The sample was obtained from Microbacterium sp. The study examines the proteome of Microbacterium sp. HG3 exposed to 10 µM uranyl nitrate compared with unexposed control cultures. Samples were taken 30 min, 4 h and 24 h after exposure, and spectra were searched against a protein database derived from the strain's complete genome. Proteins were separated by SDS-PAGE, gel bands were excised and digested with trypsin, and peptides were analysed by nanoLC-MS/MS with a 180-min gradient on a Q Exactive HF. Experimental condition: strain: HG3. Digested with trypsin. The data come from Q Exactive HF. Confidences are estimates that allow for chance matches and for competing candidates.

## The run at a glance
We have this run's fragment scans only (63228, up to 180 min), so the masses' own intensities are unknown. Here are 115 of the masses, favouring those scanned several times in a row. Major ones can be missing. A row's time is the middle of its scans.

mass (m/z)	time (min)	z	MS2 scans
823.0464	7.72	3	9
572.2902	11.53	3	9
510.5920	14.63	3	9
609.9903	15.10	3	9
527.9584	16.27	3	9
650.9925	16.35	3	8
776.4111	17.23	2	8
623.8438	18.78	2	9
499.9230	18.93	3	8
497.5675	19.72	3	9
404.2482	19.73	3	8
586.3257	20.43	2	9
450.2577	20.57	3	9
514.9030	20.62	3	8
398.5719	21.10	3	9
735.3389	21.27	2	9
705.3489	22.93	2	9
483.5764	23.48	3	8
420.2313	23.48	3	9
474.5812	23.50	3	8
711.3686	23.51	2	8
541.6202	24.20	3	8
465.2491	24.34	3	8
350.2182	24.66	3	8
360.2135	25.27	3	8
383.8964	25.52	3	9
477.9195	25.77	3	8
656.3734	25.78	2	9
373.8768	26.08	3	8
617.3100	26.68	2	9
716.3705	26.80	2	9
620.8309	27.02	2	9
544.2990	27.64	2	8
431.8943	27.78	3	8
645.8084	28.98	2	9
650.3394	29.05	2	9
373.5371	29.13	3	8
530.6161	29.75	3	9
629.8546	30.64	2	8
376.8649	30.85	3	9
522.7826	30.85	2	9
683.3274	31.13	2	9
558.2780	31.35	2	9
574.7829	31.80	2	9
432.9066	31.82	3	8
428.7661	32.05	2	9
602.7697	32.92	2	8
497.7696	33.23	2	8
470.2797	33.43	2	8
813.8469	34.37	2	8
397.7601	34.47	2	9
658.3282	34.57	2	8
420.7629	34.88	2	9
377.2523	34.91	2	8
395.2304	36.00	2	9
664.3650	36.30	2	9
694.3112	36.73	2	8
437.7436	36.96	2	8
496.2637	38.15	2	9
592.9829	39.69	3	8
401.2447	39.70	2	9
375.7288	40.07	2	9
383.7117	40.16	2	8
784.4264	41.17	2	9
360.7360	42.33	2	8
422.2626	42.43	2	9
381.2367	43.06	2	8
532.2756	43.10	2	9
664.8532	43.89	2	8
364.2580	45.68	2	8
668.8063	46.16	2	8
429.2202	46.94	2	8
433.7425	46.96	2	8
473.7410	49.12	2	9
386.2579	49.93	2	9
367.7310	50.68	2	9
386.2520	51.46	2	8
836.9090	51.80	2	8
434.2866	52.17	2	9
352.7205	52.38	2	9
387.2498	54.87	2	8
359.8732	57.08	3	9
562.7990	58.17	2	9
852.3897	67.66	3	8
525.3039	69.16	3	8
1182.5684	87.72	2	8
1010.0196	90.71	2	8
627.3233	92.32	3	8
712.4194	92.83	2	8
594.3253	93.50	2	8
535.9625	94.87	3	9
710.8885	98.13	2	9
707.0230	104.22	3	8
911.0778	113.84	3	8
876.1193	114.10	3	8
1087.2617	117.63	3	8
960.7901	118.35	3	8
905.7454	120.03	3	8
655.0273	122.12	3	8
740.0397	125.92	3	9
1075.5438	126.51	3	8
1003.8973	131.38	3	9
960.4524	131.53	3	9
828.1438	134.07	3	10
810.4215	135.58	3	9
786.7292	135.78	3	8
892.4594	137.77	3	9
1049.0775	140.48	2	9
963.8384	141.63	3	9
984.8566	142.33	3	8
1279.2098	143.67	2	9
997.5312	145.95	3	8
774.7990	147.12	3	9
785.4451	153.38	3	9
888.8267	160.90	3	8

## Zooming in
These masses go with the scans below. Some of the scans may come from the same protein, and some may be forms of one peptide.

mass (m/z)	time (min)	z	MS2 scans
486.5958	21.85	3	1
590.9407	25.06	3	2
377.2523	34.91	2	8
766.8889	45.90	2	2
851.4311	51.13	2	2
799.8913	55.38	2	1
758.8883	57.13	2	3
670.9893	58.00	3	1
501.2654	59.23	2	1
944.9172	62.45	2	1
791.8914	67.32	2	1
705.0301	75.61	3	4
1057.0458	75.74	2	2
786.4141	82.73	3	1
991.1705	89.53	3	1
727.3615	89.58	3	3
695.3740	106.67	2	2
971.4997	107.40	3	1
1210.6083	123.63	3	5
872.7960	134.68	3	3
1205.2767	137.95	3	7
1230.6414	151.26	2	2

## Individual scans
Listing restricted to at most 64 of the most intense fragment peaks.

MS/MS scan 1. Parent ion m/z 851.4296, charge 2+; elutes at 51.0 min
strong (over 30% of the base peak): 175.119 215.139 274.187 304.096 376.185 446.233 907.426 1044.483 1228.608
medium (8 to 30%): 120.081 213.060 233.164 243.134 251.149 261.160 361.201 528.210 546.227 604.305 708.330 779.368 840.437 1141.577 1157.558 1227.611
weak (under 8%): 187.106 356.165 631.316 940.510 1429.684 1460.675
Peptide: LFDVSGGSVHVGGTDVR
Conf.: 0.90
Other possibilities: none found
Annotation: 175.119 (y1); 274.187 (y2); 604.305 (y6); 840.437 (y8); 1227.611 (y13); 261.160 (b2); 376.185 (b3); 233.164 (a2); 120.081 (imm(F))
Probable second peptide in the scan: EIMGDIHGAAFDAAER, 2+, precursor 851.90. Ions: 243.134 (b2); 446.233 (y4); 546.227 (b5); 708.330 (y6); 779.368 (y7); 907.426 (y9); 1044.483 (y10)

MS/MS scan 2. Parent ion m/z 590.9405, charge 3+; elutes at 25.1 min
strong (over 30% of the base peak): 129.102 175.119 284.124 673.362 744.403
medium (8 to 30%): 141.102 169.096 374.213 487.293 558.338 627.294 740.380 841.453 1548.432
Peptide: MDTDHTGTAPADALAQR
Conf.: 0.90
Other possibilities: none found
Annotation: 175.119 (y1); 374.213 (y3); 487.293 (y4); 558.338 (y5); 673.362 (y6); 744.403 (y7); 841.453 (y8); 141.102 (int(AP-CO)); 169.096 (int(AP)); 284.124 (int(PAD))

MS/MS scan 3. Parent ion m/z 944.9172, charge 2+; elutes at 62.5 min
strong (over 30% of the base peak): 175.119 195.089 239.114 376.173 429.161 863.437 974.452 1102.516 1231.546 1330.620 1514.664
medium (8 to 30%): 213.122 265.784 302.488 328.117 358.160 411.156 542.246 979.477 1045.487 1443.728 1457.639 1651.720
Peptide: THHGDTFDDPYEWLR
Conf.: 0.90
Other possibilities: none found
Protein: S9 family peptidase (PWF71_09785, A0AAJ5SJN0, Microbacterium maritypicum)
Annotation: 175.119 (y1); 863.437 (y6); 239.114 (b2); 376.173 (b3); 358.160 (b3-H2O)

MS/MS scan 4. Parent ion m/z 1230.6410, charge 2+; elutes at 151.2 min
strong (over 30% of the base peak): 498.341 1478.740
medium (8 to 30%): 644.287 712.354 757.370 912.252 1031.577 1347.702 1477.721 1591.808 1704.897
Peptide: ALAADSDILLMDEAFSALDPLIR
Conf.: 0.60
Other possibilities: none found
Protein: Betaine/proline/choline family ABC transporter ATP-binding protein (NMQ05_00690, A0ACD4B6F9, Microbacterium maritypicum), if the peptide is right
Annotation: 498.341 (y4); 1031.577 (y9); 1477.721 (y13); 644.287 (b7); 757.370 (b8)

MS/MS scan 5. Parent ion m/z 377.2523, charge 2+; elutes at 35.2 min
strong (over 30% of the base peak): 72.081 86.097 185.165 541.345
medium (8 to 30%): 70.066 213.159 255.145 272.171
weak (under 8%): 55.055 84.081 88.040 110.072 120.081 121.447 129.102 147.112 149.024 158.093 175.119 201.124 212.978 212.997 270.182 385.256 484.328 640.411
Peptide: LVGVIPR
Conf.: 0.99
Other possibilities: none found
Protein: Betaine/proline/choline family ABC transporter ATP-binding protein (NMQ05_00690, A0ACD4B6F9, Microbacterium maritypicum)
Annotation: 175.119 (y1); 272.171 (y2); 385.256 (y3); 484.328 (y4); 541.345 (y5); 640.411 (y6); 213.159 (b2); 270.182 (b3); 158.093 (y1-NH3); 255.145 (y2-NH3); 185.165 (a2); 70.066 (imm(P)); 72.081 (imm(V)); 86.097 (imm(L/I))

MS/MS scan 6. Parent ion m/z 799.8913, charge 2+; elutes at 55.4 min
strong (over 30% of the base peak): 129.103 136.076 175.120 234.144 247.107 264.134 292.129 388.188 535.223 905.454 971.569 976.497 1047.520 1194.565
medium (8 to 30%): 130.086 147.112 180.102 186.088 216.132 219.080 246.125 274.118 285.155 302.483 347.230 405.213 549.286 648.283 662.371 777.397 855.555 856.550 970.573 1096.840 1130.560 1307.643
Peptide: QYIM[+15.9949]AAGADLSDISK
Conf.: 0.99
Other possibilities: none found
Annotation: 147.112 (y1); 234.144 (y2); 347.230 (y3); 549.286 (y5); 662.371 (y6); 777.397 (y7); 905.454 (y9); 976.497 (y10); 1047.520 (y11); 1194.565 (y12); 1307.643 (y13); 292.129 (b2); 405.213 (b3); 129.103 (y1-H2O); 130.086 (y1-NH3); 216.132 (y2-H2O); 1130.560 (y12-CH4SO); 274.118 (b2-H2O); 388.188 (b3-NH3); 535.223 (b4-NH3); 264.134 (a2); 219.080 (int(M[+15.9949]A)); 136.076 (imm(Y))

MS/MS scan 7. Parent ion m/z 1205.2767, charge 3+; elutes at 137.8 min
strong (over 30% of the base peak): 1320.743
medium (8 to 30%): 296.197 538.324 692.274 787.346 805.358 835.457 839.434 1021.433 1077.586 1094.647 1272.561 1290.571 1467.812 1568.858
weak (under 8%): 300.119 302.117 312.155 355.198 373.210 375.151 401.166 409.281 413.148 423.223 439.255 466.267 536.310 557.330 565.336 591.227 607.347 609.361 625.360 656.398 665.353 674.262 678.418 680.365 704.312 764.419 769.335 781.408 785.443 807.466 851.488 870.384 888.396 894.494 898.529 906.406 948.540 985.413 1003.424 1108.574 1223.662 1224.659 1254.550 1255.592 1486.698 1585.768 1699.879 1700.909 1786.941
Peptide: DTTTGDTLTDPTAPVVLESMTFPEPVIEVAIEPK
Conf.: 0.99
Other possibilities: none found
Annotation: 373.210 (y3); 557.330 (y5); 656.398 (y6); 785.443 (y7); 898.529 (y8); 1094.647 (y10); 1320.743 (y12); 1467.812 (y13); 1568.858 (y14); 1786.941 (y16); 591.227 (b6); 692.274 (b7); 805.358 (b8); 906.406 (b9); 1021.433 (b10); 1290.571 (b13); 1486.698 (b15); 1585.768 (b16); 355.198 (y3-H2O); 300.119 (b3-H2O); 401.166 (b4-H2O); 674.262 (b7-H2O); 787.346 (b8-H2O); 888.396 (b9-H2O); 1003.424 (b10-H2O); 1272.561 (b13-H2O); 296.197 (int(PVV)); 375.151 (int(TTGD)); 409.281 (int(PVVL)); 423.223 (int(PEPV)); 439.255 (int(EPVI)); 466.267 (int(PTAPV)); 536.310 (int(PEPVI)); 538.324 (int(PVVLE)); 565.336 (int(PTAPVV)); 609.361 (int(PVIEVA)); 625.360 (int(PVVLES)); 665.353 (int(PEPVIE))

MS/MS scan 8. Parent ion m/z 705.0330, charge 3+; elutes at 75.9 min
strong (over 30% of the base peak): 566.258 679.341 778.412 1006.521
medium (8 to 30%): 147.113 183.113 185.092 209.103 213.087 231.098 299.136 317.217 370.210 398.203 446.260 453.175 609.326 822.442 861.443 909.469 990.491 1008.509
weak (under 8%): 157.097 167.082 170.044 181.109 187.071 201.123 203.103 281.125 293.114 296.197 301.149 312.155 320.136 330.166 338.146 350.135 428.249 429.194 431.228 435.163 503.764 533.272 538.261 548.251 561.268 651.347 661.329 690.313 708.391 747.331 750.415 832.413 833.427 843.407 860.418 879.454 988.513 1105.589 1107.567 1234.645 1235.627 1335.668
Peptide: HAEDLLVTEVPSNVYEGLK
Conf.: 0.99
Other possibilities: none found
Annotation: 147.113 (y1); 317.217 (y3); 446.260 (y4); 609.326 (y5); 708.391 (y6); 822.442 (y7); 909.469 (y8); 1006.521 (y9); 503.764 (y9^2); 1105.589 (y10); 1234.645 (y11); 1335.668 (y12); 988.513 (y18^2); 209.103 (b2); 338.146 (b3); 453.175 (b4); 566.258 (b5); 679.341 (b6); 778.412 (b7); 879.454 (b8); 1008.509 (b9); 1107.567 (b10); 428.249 (y4-H2O); 320.136 (b3-H2O); 435.163 (b4-H2O); 548.251 (b5-H2O); 661.329 (b6-H2O); 861.443 (b8-H2O); 431.228 (b8-H2O^2); 990.491 (b9-H2O); 181.109 (a2); 538.261 (a5); 651.347 (a6); 750.415 (a7); 157.097 (int(PS-CO)); 167.082 (int(PS-H2O)); 183.113 (int(VT-H2O)); 185.092 (int(PS)); 187.071 (int(EG)); 201.123 (int(VT)); 203.103 (int(TE-CO)); 213.087 (int(TE-H2O)); 231.098 (int(TE)); 281.125 (int(PSN-H2O)); 293.114 (int(YE)); 299.136 (int(PSN)); 301.149 (int(SNV)); 312.155 (int(VTE-H2O)); 330.166 (int(VTE)); 350.135 (int(YEG)); 398.203 (int(VPSN)); 561.268 (int(PSNVY)); 690.313 (int(PSNVYE))

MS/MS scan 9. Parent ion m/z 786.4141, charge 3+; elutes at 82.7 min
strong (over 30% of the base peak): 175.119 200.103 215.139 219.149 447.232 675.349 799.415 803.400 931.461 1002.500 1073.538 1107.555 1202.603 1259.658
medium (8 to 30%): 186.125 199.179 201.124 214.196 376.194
Peptide: LLTGEGIDISGVQAAQQDLAGSGR as its M+1 isotope
Conf.: 0.90
Other possibilities: none found
Protein: Heavy metal translocating P-type ATPase (F6W70_17660, A0AAD3X015, Microbacterium maritypicum)
Annotation: 175.119 (y1); 376.194 (y4); 447.232 (y5); 675.349 (y7); 803.400 (y8); 931.461 (y9); 1002.500 (y10); 1073.538 (y11); 799.415 (b8); 199.179 (a2); 200.103 (int(QA)); 201.124 (int(IS)); 215.139 (int(LT))

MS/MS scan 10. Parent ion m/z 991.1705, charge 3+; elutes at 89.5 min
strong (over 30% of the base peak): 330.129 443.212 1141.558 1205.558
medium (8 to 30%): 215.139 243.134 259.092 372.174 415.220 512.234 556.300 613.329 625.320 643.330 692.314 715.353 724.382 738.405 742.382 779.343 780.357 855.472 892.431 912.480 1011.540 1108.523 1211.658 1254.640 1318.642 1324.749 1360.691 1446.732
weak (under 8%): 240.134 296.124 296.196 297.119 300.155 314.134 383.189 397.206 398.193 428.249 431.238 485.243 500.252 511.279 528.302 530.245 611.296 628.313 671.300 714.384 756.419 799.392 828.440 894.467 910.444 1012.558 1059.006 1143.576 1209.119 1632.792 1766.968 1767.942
Peptide: AEEILSLVGLEGQGEKLPSELSGGM[+15.9949]QQR
Conf.: 0.99
Other possibilities: none found
Protein: Betaine/proline/choline family ABC transporter ATP-binding protein (NMQ05_00690, A0ACD4B6F9, Microbacterium maritypicum)
Annotation: 431.238 (y3); 692.314 (y6); 779.343 (y7); 892.431 (y8); 1108.523 (y10); 1205.558 (y11); 1318.642 (y12); 1446.732 (y13); 1632.792 (y15); 1059.006 (y20^2); 330.129 (b3); 443.212 (b4); 556.300 (b5); 643.330 (b6); 756.419 (b7); 855.472 (b8); 1211.658 (b12); 1766.968 (b17); 628.313 (y6-CH4SO); 1141.558 (y11-CH4SO); 1254.640 (y12-CH4SO); 715.353 (y13-NH3^2); 625.320 (b6-H2O); 738.405 (b7-H2O); 415.220 (a4); 528.302 (a5); 215.139 (int(EI-CO)); 243.134 (int(EI)); 259.092 (int(EE)); 296.124 (int(PSE-H2O)); 300.155 (int(GLE)); 314.134 (int(PSE)); 372.174 (int(EEI)); 428.249 (int(GEKL))

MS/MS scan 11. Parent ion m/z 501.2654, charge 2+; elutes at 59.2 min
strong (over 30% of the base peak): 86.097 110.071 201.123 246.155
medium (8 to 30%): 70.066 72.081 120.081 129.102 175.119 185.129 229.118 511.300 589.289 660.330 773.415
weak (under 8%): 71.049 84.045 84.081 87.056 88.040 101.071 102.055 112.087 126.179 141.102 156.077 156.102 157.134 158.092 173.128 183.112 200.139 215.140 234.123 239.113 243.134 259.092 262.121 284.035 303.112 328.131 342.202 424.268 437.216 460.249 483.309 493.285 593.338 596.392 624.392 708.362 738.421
Peptide: DILAEVDAR
Conf.: 0.65
Other possibilities: DLLAEVDAR (confidence 0.30)
The I/L forms fit the peaks equally well.
Protein: Uncharacterized protein (NMQ05_08750, A0ACD4BAF7, Microbacterium maritypicum)
Annotation, taking the likeliest candidate: 175.119 (y1); 246.155 (y2); 460.249 (y4); 589.289 (y5); 660.330 (y6); 773.415 (y7); 229.118 (b2); 342.202 (b3); 158.092 (y1-NH3); 88.040 (a1); 201.123 (a2); 157.134 (int(LA-CO)); 185.129 (int(LA)); 72.081 (imm(V)); 84.045 (imm(E-H2O)); 86.097 (imm(L/I)); 102.055 (imm(E)); 112.087 (imm(R-NH3))

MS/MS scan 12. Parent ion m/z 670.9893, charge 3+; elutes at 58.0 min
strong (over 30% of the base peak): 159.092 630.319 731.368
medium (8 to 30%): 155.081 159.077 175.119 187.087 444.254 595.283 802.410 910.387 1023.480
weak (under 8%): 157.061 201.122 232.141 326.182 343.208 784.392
Peptide: TDQHLAEDLWATGETPAR
Conf.: 0.99
Other possibilities: none found
Annotation: 175.119 (y1); 343.208 (y3); 444.254 (y4); 630.319 (y6); 731.368 (y7); 802.410 (y8); 595.283 (b5); 910.387 (b8); 1023.480 (b9); 326.182 (y3-NH3); 784.392 (y8-H2O); 159.077 (int(TG)); 159.092 (imm(W))

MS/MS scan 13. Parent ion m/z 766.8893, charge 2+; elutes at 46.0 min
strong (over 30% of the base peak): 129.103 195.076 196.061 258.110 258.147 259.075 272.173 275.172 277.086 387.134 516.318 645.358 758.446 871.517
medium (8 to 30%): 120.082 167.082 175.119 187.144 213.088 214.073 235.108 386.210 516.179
Peptide: EM[+15.9949]QEQLLELQQK
Conf.: 0.90
Other possibilities: none found
Protein: Betaine/proline/choline family ABC transporter ATP-binding protein (NMQ05_00690, A0ACD4B6F9, Microbacterium maritypicum)
Annotation: 275.172 (y2); 516.318 (y4); 645.358 (y5); 758.446 (y6); 871.517 (y7); 277.086 (b2); 129.103 (y1-H2O); 258.147 (y2-NH3); 386.210 (y3-NH3); 213.088 (b2-CH4SO); 259.075 (b2-H2O); 387.134 (b3-H2O); 516.179 (b4-H2O); 258.110 (int(QE))

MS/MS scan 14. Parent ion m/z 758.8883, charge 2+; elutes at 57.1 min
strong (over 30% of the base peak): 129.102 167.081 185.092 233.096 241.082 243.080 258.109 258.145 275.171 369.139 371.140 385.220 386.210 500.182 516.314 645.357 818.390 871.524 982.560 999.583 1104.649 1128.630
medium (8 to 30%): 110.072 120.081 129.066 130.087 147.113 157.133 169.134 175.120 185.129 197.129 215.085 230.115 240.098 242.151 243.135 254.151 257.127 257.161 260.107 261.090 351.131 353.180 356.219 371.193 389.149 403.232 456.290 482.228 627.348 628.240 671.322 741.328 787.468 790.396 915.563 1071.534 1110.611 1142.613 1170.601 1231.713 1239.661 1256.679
Relative to scan 13, the neutral mass is about 16.00 Da lighter. Shared peaks include scan 13's y2, y4, y5 and y7. Moved by the same mass: scan 13's b2 to 261.090.
Peptide: EMQEQLLELQQK
Conf.: 0.99
Other possibilities: none found
Protein: Betaine/proline/choline family ABC transporter ATP-binding protein (NMQ05_00690, A0ACD4B6F9, Microbacterium maritypicum)
Annotation: 147.113 (y1); 275.171 (y2); 403.232 (y3); 516.314 (y4); 645.357 (y5); 871.524 (y7); 999.583 (y8); 1128.630 (y9); 1256.679 (y10); 261.090 (b2); 389.149 (b3); 129.102 (y1-H2O); 130.087 (y1-NH3); 257.161 (y2-H2O); 258.145 (y2-NH3); 385.220 (y3-H2O); 627.348 (y5-H2O); 982.560 (y8-NH3); 1110.611 (y9-H2O); 1239.661 (y10-NH3); 243.080 (b2-H2O); 371.140 (b3-H2O); 500.182 (b4-H2O); 628.240 (b5-H2O); 741.328 (b6-H2O); 233.096 (a2); 230.115 (int(QE-CO)); 240.098 (int(QE-H2O)); 242.151 (int(QL)); 243.135 (int(LE)); 257.127 (int(QQ)); 258.109 (int(QE)); 260.107 (int(MQ)); 353.180 (int(EQL-H2O)); 356.219 (int(LLE)); 371.193 (int(EQL))

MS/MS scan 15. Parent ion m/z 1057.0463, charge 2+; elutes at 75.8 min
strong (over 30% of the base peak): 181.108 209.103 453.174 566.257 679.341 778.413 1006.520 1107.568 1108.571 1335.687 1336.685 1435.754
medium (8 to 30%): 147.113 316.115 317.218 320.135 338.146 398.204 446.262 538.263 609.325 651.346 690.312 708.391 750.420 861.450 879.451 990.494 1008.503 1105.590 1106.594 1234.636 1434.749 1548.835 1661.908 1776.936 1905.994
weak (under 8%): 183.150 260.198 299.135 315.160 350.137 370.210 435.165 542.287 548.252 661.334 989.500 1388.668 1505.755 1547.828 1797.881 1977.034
Same neutral mass as scan 8, in a different charge state and at about the same time. The peaks in common include that scan's y3, y4, y5, y6, y9, y10, y11 and y12.
Peptide: HAEDLLVTEVPSNVYEGLK
Conf.: 0.99
Other possibilities: none found
Annotation: 147.113 (y1); 260.198 (y2); 317.218 (y3); 446.262 (y4); 609.325 (y5); 708.391 (y6); 1006.520 (y9); 1105.590 (y10); 1234.636 (y11); 1335.687 (y12); 1434.749 (y13); 1547.828 (y14); 209.103 (b2); 338.146 (b3); 453.174 (b4); 566.257 (b5); 679.341 (b6); 778.413 (b7); 879.451 (b8); 1008.503 (b9); 1107.568 (b10); 989.500 (y9-NH3); 320.135 (b3-H2O); 435.165 (b4-H2O); 548.252 (b5-H2O); 661.334 (b6-H2O); 861.450 (b8-H2O); 990.494 (b9-H2O); 1388.668 (b13-NH3); 181.108 (a2); 538.263 (a5); 651.346 (a6); 750.420 (a7); 299.135 (int(PSN)); 316.115 (int(AED)); 350.137 (int(YEG)); 398.204 (int(VPSN)); 690.312 (int(PSNVYE)); 1106.594 (y10+i); 1108.571 (b10+i)

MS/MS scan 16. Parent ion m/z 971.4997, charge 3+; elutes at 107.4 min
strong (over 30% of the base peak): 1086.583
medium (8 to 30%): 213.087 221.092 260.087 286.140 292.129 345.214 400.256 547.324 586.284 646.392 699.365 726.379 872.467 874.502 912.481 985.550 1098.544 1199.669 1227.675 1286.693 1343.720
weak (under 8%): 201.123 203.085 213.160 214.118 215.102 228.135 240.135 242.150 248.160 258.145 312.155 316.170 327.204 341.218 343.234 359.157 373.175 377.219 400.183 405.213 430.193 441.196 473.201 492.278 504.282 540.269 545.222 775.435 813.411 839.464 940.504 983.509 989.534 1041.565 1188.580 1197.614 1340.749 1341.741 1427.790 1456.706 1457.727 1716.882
Peptide: GGDDKILNVADVSGDLGSLPDVEVFGPVK
Conf.: 0.99
Other possibilities: none found
Annotation: 343.234 (y3); 400.256 (y4); 547.324 (y5); 646.392 (y6); 775.435 (y7); 874.502 (y8); 989.534 (y9); 1086.583 (y10); 1199.669 (y11); 1286.693 (y12); 1343.720 (y13); 473.201 (b5); 586.284 (b6); 699.365 (b7); 813.411 (b8); 912.481 (b9); 983.509 (b10); 1098.544 (b11); 1197.614 (b12); 1456.706 (b15); 201.123 (int(SL)); 213.087 (int(PD)); 214.118 (int(NV)); 215.102 (int(DV)); 228.135 (int(LN)); 240.135 (int(LGS-H2O)); 258.145 (int(LGS)); 260.087 (int(SGD)); 286.140 (int(VAD)); 312.155 (int(PDV)); 327.204 (int(LNV)); 341.218 (int(ILN)); 359.157 (int(DDK)); 400.183 (int(NVAD)); 441.196 (int(PDVE)); 540.269 (int(PDVEV))

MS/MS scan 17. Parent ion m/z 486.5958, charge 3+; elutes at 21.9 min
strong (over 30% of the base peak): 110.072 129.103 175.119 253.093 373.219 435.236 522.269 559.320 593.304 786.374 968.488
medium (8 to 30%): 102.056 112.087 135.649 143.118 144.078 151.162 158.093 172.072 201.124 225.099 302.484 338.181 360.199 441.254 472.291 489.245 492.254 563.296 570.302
Peptide: GRVQETDLSVPTR
Conf.: 0.99
Other possibilities: none found
Protein: S9 family peptidase (PWF71_09785, A0AAJ5SJN0, Microbacterium maritypicum)
Annotation: 175.119 (y1); 373.219 (y3); 472.291 (y4); 559.320 (y5); 441.254 (b4); 570.302 (b5); 786.374 (b7); 158.093 (y1-NH3); 968.488 (b9-H2O); 201.124 (int(LS)); 102.056 (imm(E)); 112.087 (imm(R-NH3))

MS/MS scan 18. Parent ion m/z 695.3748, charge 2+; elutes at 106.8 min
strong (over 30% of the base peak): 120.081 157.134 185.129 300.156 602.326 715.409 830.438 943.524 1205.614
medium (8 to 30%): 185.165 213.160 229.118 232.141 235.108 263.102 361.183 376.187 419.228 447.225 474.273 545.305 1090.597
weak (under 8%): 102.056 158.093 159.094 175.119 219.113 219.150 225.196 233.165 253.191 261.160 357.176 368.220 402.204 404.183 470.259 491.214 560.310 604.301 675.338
Peptide: AIDFLDLGALEGR
Conf.: 0.99
Other possibilities: none found
Protein: ATP-binding cassette domain-containing protein (NMQ05_03535, A0ACD4B8B4, Microbacterium maritypicum)
Annotation: 175.119 (y1); 232.141 (y2); 361.183 (y3); 474.273 (y4); 545.305 (y5); 602.326 (y6); 715.409 (y7); 830.438 (y8); 943.524 (y9); 1090.597 (y10); 1205.614 (y11); 185.129 (b2); 300.156 (b3); 447.225 (b4); 560.310 (b5); 675.338 (b6); 158.093 (y1-NH3); 157.134 (a2); 419.228 (a4); 229.118 (int(ID)); 233.165 (int(FL-CO)); 235.108 (int(DF-CO)); 261.160 (int(FL)); 263.102 (int(DF)); 357.176 (int(DLGA)); 376.187 (int(IDF)); 491.214 (int(DFLD)); 102.056 (imm(E)); 120.081 (imm(F))

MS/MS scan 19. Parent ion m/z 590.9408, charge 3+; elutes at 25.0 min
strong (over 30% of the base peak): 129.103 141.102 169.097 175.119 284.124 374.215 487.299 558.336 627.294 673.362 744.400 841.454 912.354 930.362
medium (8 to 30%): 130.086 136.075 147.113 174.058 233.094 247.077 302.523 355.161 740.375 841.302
The same precursor as scan 2 and at about the same time. The peaks in common include scan 2's y1, y3, y4, y5, y6, y7 and y8.
Peptide: MDTDHTGTAPADALAQR
Conf.: 0.99
Other possibilities: none found
Annotation: 175.119 (y1); 374.215 (y3); 487.299 (y4); 558.336 (y5); 673.362 (y6); 744.400 (y7); 841.454 (y8); 247.077 (b2); 930.362 (b9); 912.354 (b9-H2O); 141.102 (int(AP-CO)); 169.097 (int(AP)); 284.124 (int(PAD)); 355.161 (int(APAD))

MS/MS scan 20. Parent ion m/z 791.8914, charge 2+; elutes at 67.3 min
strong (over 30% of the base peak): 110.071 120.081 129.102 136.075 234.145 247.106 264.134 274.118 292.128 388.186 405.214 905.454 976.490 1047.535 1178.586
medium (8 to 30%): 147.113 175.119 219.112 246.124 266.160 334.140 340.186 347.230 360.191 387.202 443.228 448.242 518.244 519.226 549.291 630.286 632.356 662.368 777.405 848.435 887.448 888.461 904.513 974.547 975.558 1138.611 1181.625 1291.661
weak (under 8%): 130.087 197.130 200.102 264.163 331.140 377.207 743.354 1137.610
Against scan 6, this peptide measures about 16.00 Da lighter. Recurring here: scan 6's y2, y3, y5, y6, y7, y9, y10 and y11. Moved by the same mass: scan 6's y12 to 1178.586, y13 to 1291.661.
Peptide: QYIMAAGADLSDISK
Conf.: 0.99
Other possibilities: none found
Annotation: 147.113 (y1); 234.145 (y2); 347.230 (y3); 549.291 (y5); 662.368 (y6); 777.405 (y7); 848.435 (y8); 905.454 (y9); 976.490 (y10); 1047.535 (y11); 1178.586 (y12); 1291.661 (y13); 292.128 (b2); 405.214 (b3); 129.102 (y1-H2O); 130.087 (y1-NH3); 887.448 (y9-H2O); 274.118 (b2-H2O); 387.202 (b3-H2O); 388.186 (b3-NH3); 518.244 (b4-H2O); 519.226 (b4-NH3); 264.134 (a2); 200.102 (int(AAG)); 136.075 (imm(Y))

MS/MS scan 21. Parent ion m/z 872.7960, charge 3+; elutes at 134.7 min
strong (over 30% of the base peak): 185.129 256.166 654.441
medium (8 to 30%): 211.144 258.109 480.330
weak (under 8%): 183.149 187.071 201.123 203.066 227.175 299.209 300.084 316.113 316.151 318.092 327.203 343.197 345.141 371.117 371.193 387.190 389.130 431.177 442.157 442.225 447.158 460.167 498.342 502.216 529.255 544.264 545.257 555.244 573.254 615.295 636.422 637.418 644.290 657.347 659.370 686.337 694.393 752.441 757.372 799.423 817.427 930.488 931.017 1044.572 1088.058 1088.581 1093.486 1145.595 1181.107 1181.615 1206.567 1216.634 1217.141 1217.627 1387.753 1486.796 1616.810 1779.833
Peptide: ALAADSDILLMDEAFSALDPLIRR
Conf.: 0.90
Other possibilities: none found
Protein: Betaine/proline/choline family ABC transporter ATP-binding protein (NMQ05_00690, A0ACD4B6F9, Microbacterium maritypicum)
Annotation: 654.441 (y5); 1387.753 (y12); 694.393 (y12^2); 817.427 (y14^2); 930.488 (y16^2); 1044.572 (y18^2); 1088.058 (y19^2); 1145.595 (y20^2); 1181.107 (y21^2); 1216.634 (y22^2); 185.129 (b2); 256.166 (b3); 327.203 (b4); 442.225 (b5); 529.255 (b6); 644.290 (b7); 757.372 (b8); 637.418 (y5-NH3); 752.441 (y6-NH3); 1616.810 (y14-NH3); 299.209 (a4); 183.149 (int(PL-CO)); 187.071 (int(AD)); 203.066 (int(DS)); 211.144 (int(PL)); 227.175 (int(IL)); 258.109 (int(AAD)); 300.084 (int(DSD-H2O)); 316.113 (int(DEA)); 316.151 (int(SDI)); 318.092 (int(DSD)); 345.141 (int(AADS)); 371.193 (int(LAAD)); 387.190 (int(SALD)); 389.130 (int(ADSD)); 431.177 (int(DSDI)); 447.158 (int(MDEA)); 480.330 (int(PLIR))

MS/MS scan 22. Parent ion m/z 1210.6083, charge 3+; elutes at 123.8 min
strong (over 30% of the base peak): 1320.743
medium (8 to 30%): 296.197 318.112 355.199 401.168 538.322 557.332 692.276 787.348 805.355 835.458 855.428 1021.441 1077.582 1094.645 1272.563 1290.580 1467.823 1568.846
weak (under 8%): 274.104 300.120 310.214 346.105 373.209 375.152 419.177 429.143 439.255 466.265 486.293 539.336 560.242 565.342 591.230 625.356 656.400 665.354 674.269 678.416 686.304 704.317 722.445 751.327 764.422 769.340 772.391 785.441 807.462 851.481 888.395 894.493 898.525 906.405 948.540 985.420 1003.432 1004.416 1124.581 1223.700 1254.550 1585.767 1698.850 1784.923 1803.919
Relative to scan 7, this peptide measures about 15.99 Da heavier. The peaks in common include scan 7's y5, y6, y7, y8, y10, y12, y13 and y14.
Peptide: DTTTGDTLTDPTAPVVLESM[+15.9949]TFPEPVIEVAIEPK
Conf.: 0.99
Other possibilities: none found
Annotation: 373.209 (y3); 486.293 (y4); 557.332 (y5); 656.400 (y6); 785.441 (y7); 898.525 (y8); 1094.645 (y10); 1223.700 (y11); 1320.743 (y12); 1467.823 (y13); 1568.846 (y14); 419.177 (b4); 591.230 (b6); 692.276 (b7); 805.355 (b8); 906.405 (b9); 1021.441 (b10); 1290.580 (b13); 1585.767 (b16); 1698.850 (b17); 355.199 (y3-H2O); 1784.923 (y16-H2O); 300.120 (b3-H2O); 401.168 (b4-H2O); 674.269 (b7-H2O); 787.348 (b8-H2O); 888.395 (b9-H2O); 1003.432 (b10-H2O); 1272.563 (b13-H2O); 274.104 (int(TGD)); 296.197 (int(PVV)); 310.214 (int(PVI)); 375.152 (int(TTGD)); 439.255 (int(EPVI)); 466.265 (int(PTAPV)); 538.322 (int(PVVLE)); 625.356 (int(PVVLES)); 665.354 (int(PEPVIE))

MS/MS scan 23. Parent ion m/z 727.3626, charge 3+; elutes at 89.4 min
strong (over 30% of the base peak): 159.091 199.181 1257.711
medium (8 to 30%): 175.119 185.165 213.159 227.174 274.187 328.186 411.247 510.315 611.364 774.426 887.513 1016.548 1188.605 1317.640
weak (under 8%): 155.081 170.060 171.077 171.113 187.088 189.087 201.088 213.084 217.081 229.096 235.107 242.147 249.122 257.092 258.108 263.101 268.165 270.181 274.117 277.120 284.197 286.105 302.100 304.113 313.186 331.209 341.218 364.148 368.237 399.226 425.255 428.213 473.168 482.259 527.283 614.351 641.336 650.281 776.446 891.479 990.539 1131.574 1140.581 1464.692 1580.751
Peptide: LLWSTDFEGDELYTVHVR
Conf.: 0.99
Other possibilities: none found
Protein: S9 family peptidase (PWF71_09785, A0AAJ5SJN0, Microbacterium maritypicum)
Annotation: 175.119 (y1); 274.187 (y2); 411.247 (y3); 510.315 (y4); 611.364 (y5); 774.426 (y6); 887.513 (y7); 1016.548 (y8); 1131.574 (y9); 1188.605 (y10); 1317.640 (y11); 1464.692 (y12); 227.174 (b2); 199.181 (a2); 171.077 (int(ST-H2O)); 189.087 (int(ST)); 217.081 (int(TD)); 235.107 (int(DF-CO)); 249.122 (int(FE-CO)); 263.101 (int(DF)); 274.117 (int(WS)); 277.120 (int(FE)); 286.105 (int(STD-H2O)); 302.100 (int(EGD)); 304.113 (int(STD)); 364.148 (int(TDF)); 159.091 (imm(W))

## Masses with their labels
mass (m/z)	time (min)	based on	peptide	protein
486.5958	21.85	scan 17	GRVQETDLSVPTR	S9 family peptidase (A0AAJ5SJN0)
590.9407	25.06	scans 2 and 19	MDTDHTGTAPADALAQR	-
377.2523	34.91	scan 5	LVGVIPR	Betaine/proline/choline family ABC transporter ATP-binding protein (A0ACD4B6F9)
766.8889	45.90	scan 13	EM[+15.9949]QEQLLELQQK	Betaine/proline/choline family ABC transporter ATP-binding protein (A0ACD4B6F9)
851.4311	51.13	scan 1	LFDVSGGSVHVGGTDVR	-
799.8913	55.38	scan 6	QYIM[+15.9949]AAGADLSDISK	-
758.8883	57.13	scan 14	EMQEQLLELQQK	Betaine/proline/choline family ABC transporter ATP-binding protein (A0ACD4B6F9)
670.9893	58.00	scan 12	TDQHLAEDLWATGETPAR	-
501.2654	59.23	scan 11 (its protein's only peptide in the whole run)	DILAEVDAR (I or L uncertain)	Uncharacterized protein (A0ACD4BAF7) (rests on one peptide)
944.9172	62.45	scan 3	THHGDTFDDPYEWLR	S9 family peptidase (A0AAJ5SJN0)
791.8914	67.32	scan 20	QYIMAAGADLSDISK	-
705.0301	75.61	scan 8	HAEDLLVTEVPSNVYEGLK	-
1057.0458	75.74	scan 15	HAEDLLVTEVPSNVYEGLK	-
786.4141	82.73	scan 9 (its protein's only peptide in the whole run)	LLTGEGIDISGVQAAQQDLAGSGR as its M+1 isotope	Heavy metal translocating P-type ATPase (A0AAD3X015) (rests on one peptide)
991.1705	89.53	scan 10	AEEILSLVGLEGQGEKLPSELSGGM[+15.9949]QQR	Betaine/proline/choline family ABC transporter ATP-binding protein (A0ACD4B6F9)
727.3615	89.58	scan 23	LLWSTDFEGDELYTVHVR	S9 family peptidase (A0AAJ5SJN0)
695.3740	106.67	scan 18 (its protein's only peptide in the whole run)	AIDFLDLGALEGR	ATP-binding cassette domain-containing protein (A0ACD4B8B4) (rests on one peptide)
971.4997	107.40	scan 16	GGDDKILNVADVSGDLGSLPDVEVFGPVK	-
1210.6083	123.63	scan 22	DTTTGDTLTDPTAPVVLESM[+15.9949]TFPEPVIEVAIEPK	-
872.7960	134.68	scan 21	ALAADSDILLMDEAFSALDPLIRR	Betaine/proline/choline family ABC transporter ATP-binding protein (A0ACD4B6F9)
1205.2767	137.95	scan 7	DTTTGDTLTDPTAPVVLESMTFPEPVIEVAIEPK	-
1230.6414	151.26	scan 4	ALAADSDILLMDEAFSALDPLIR (uncertain)	Betaine/proline/choline family ABC transporter ATP-binding protein (A0ACD4B6F9), if the peptide is right

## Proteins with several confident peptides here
- Scans 3, 17 and 23: 3 peptides of S9 family peptidase (PWF71_09785, A0AAJ5SJN0, Microbacterium maritypicum). These scans cover residues 15-29, 67-79 and 152-169 of its 699 residues.
- Scans 5, 10, 13, 14 and 21: 4 peptides of Betaine/proline/choline family ABC transporter ATP-binding protein (NMQ05_00690, A0ACD4B6F9, Microbacterium maritypicum). These scans cover residues 144-171, 177-212 and 376-382 of its 433 residues. Scan 4 may belong here too.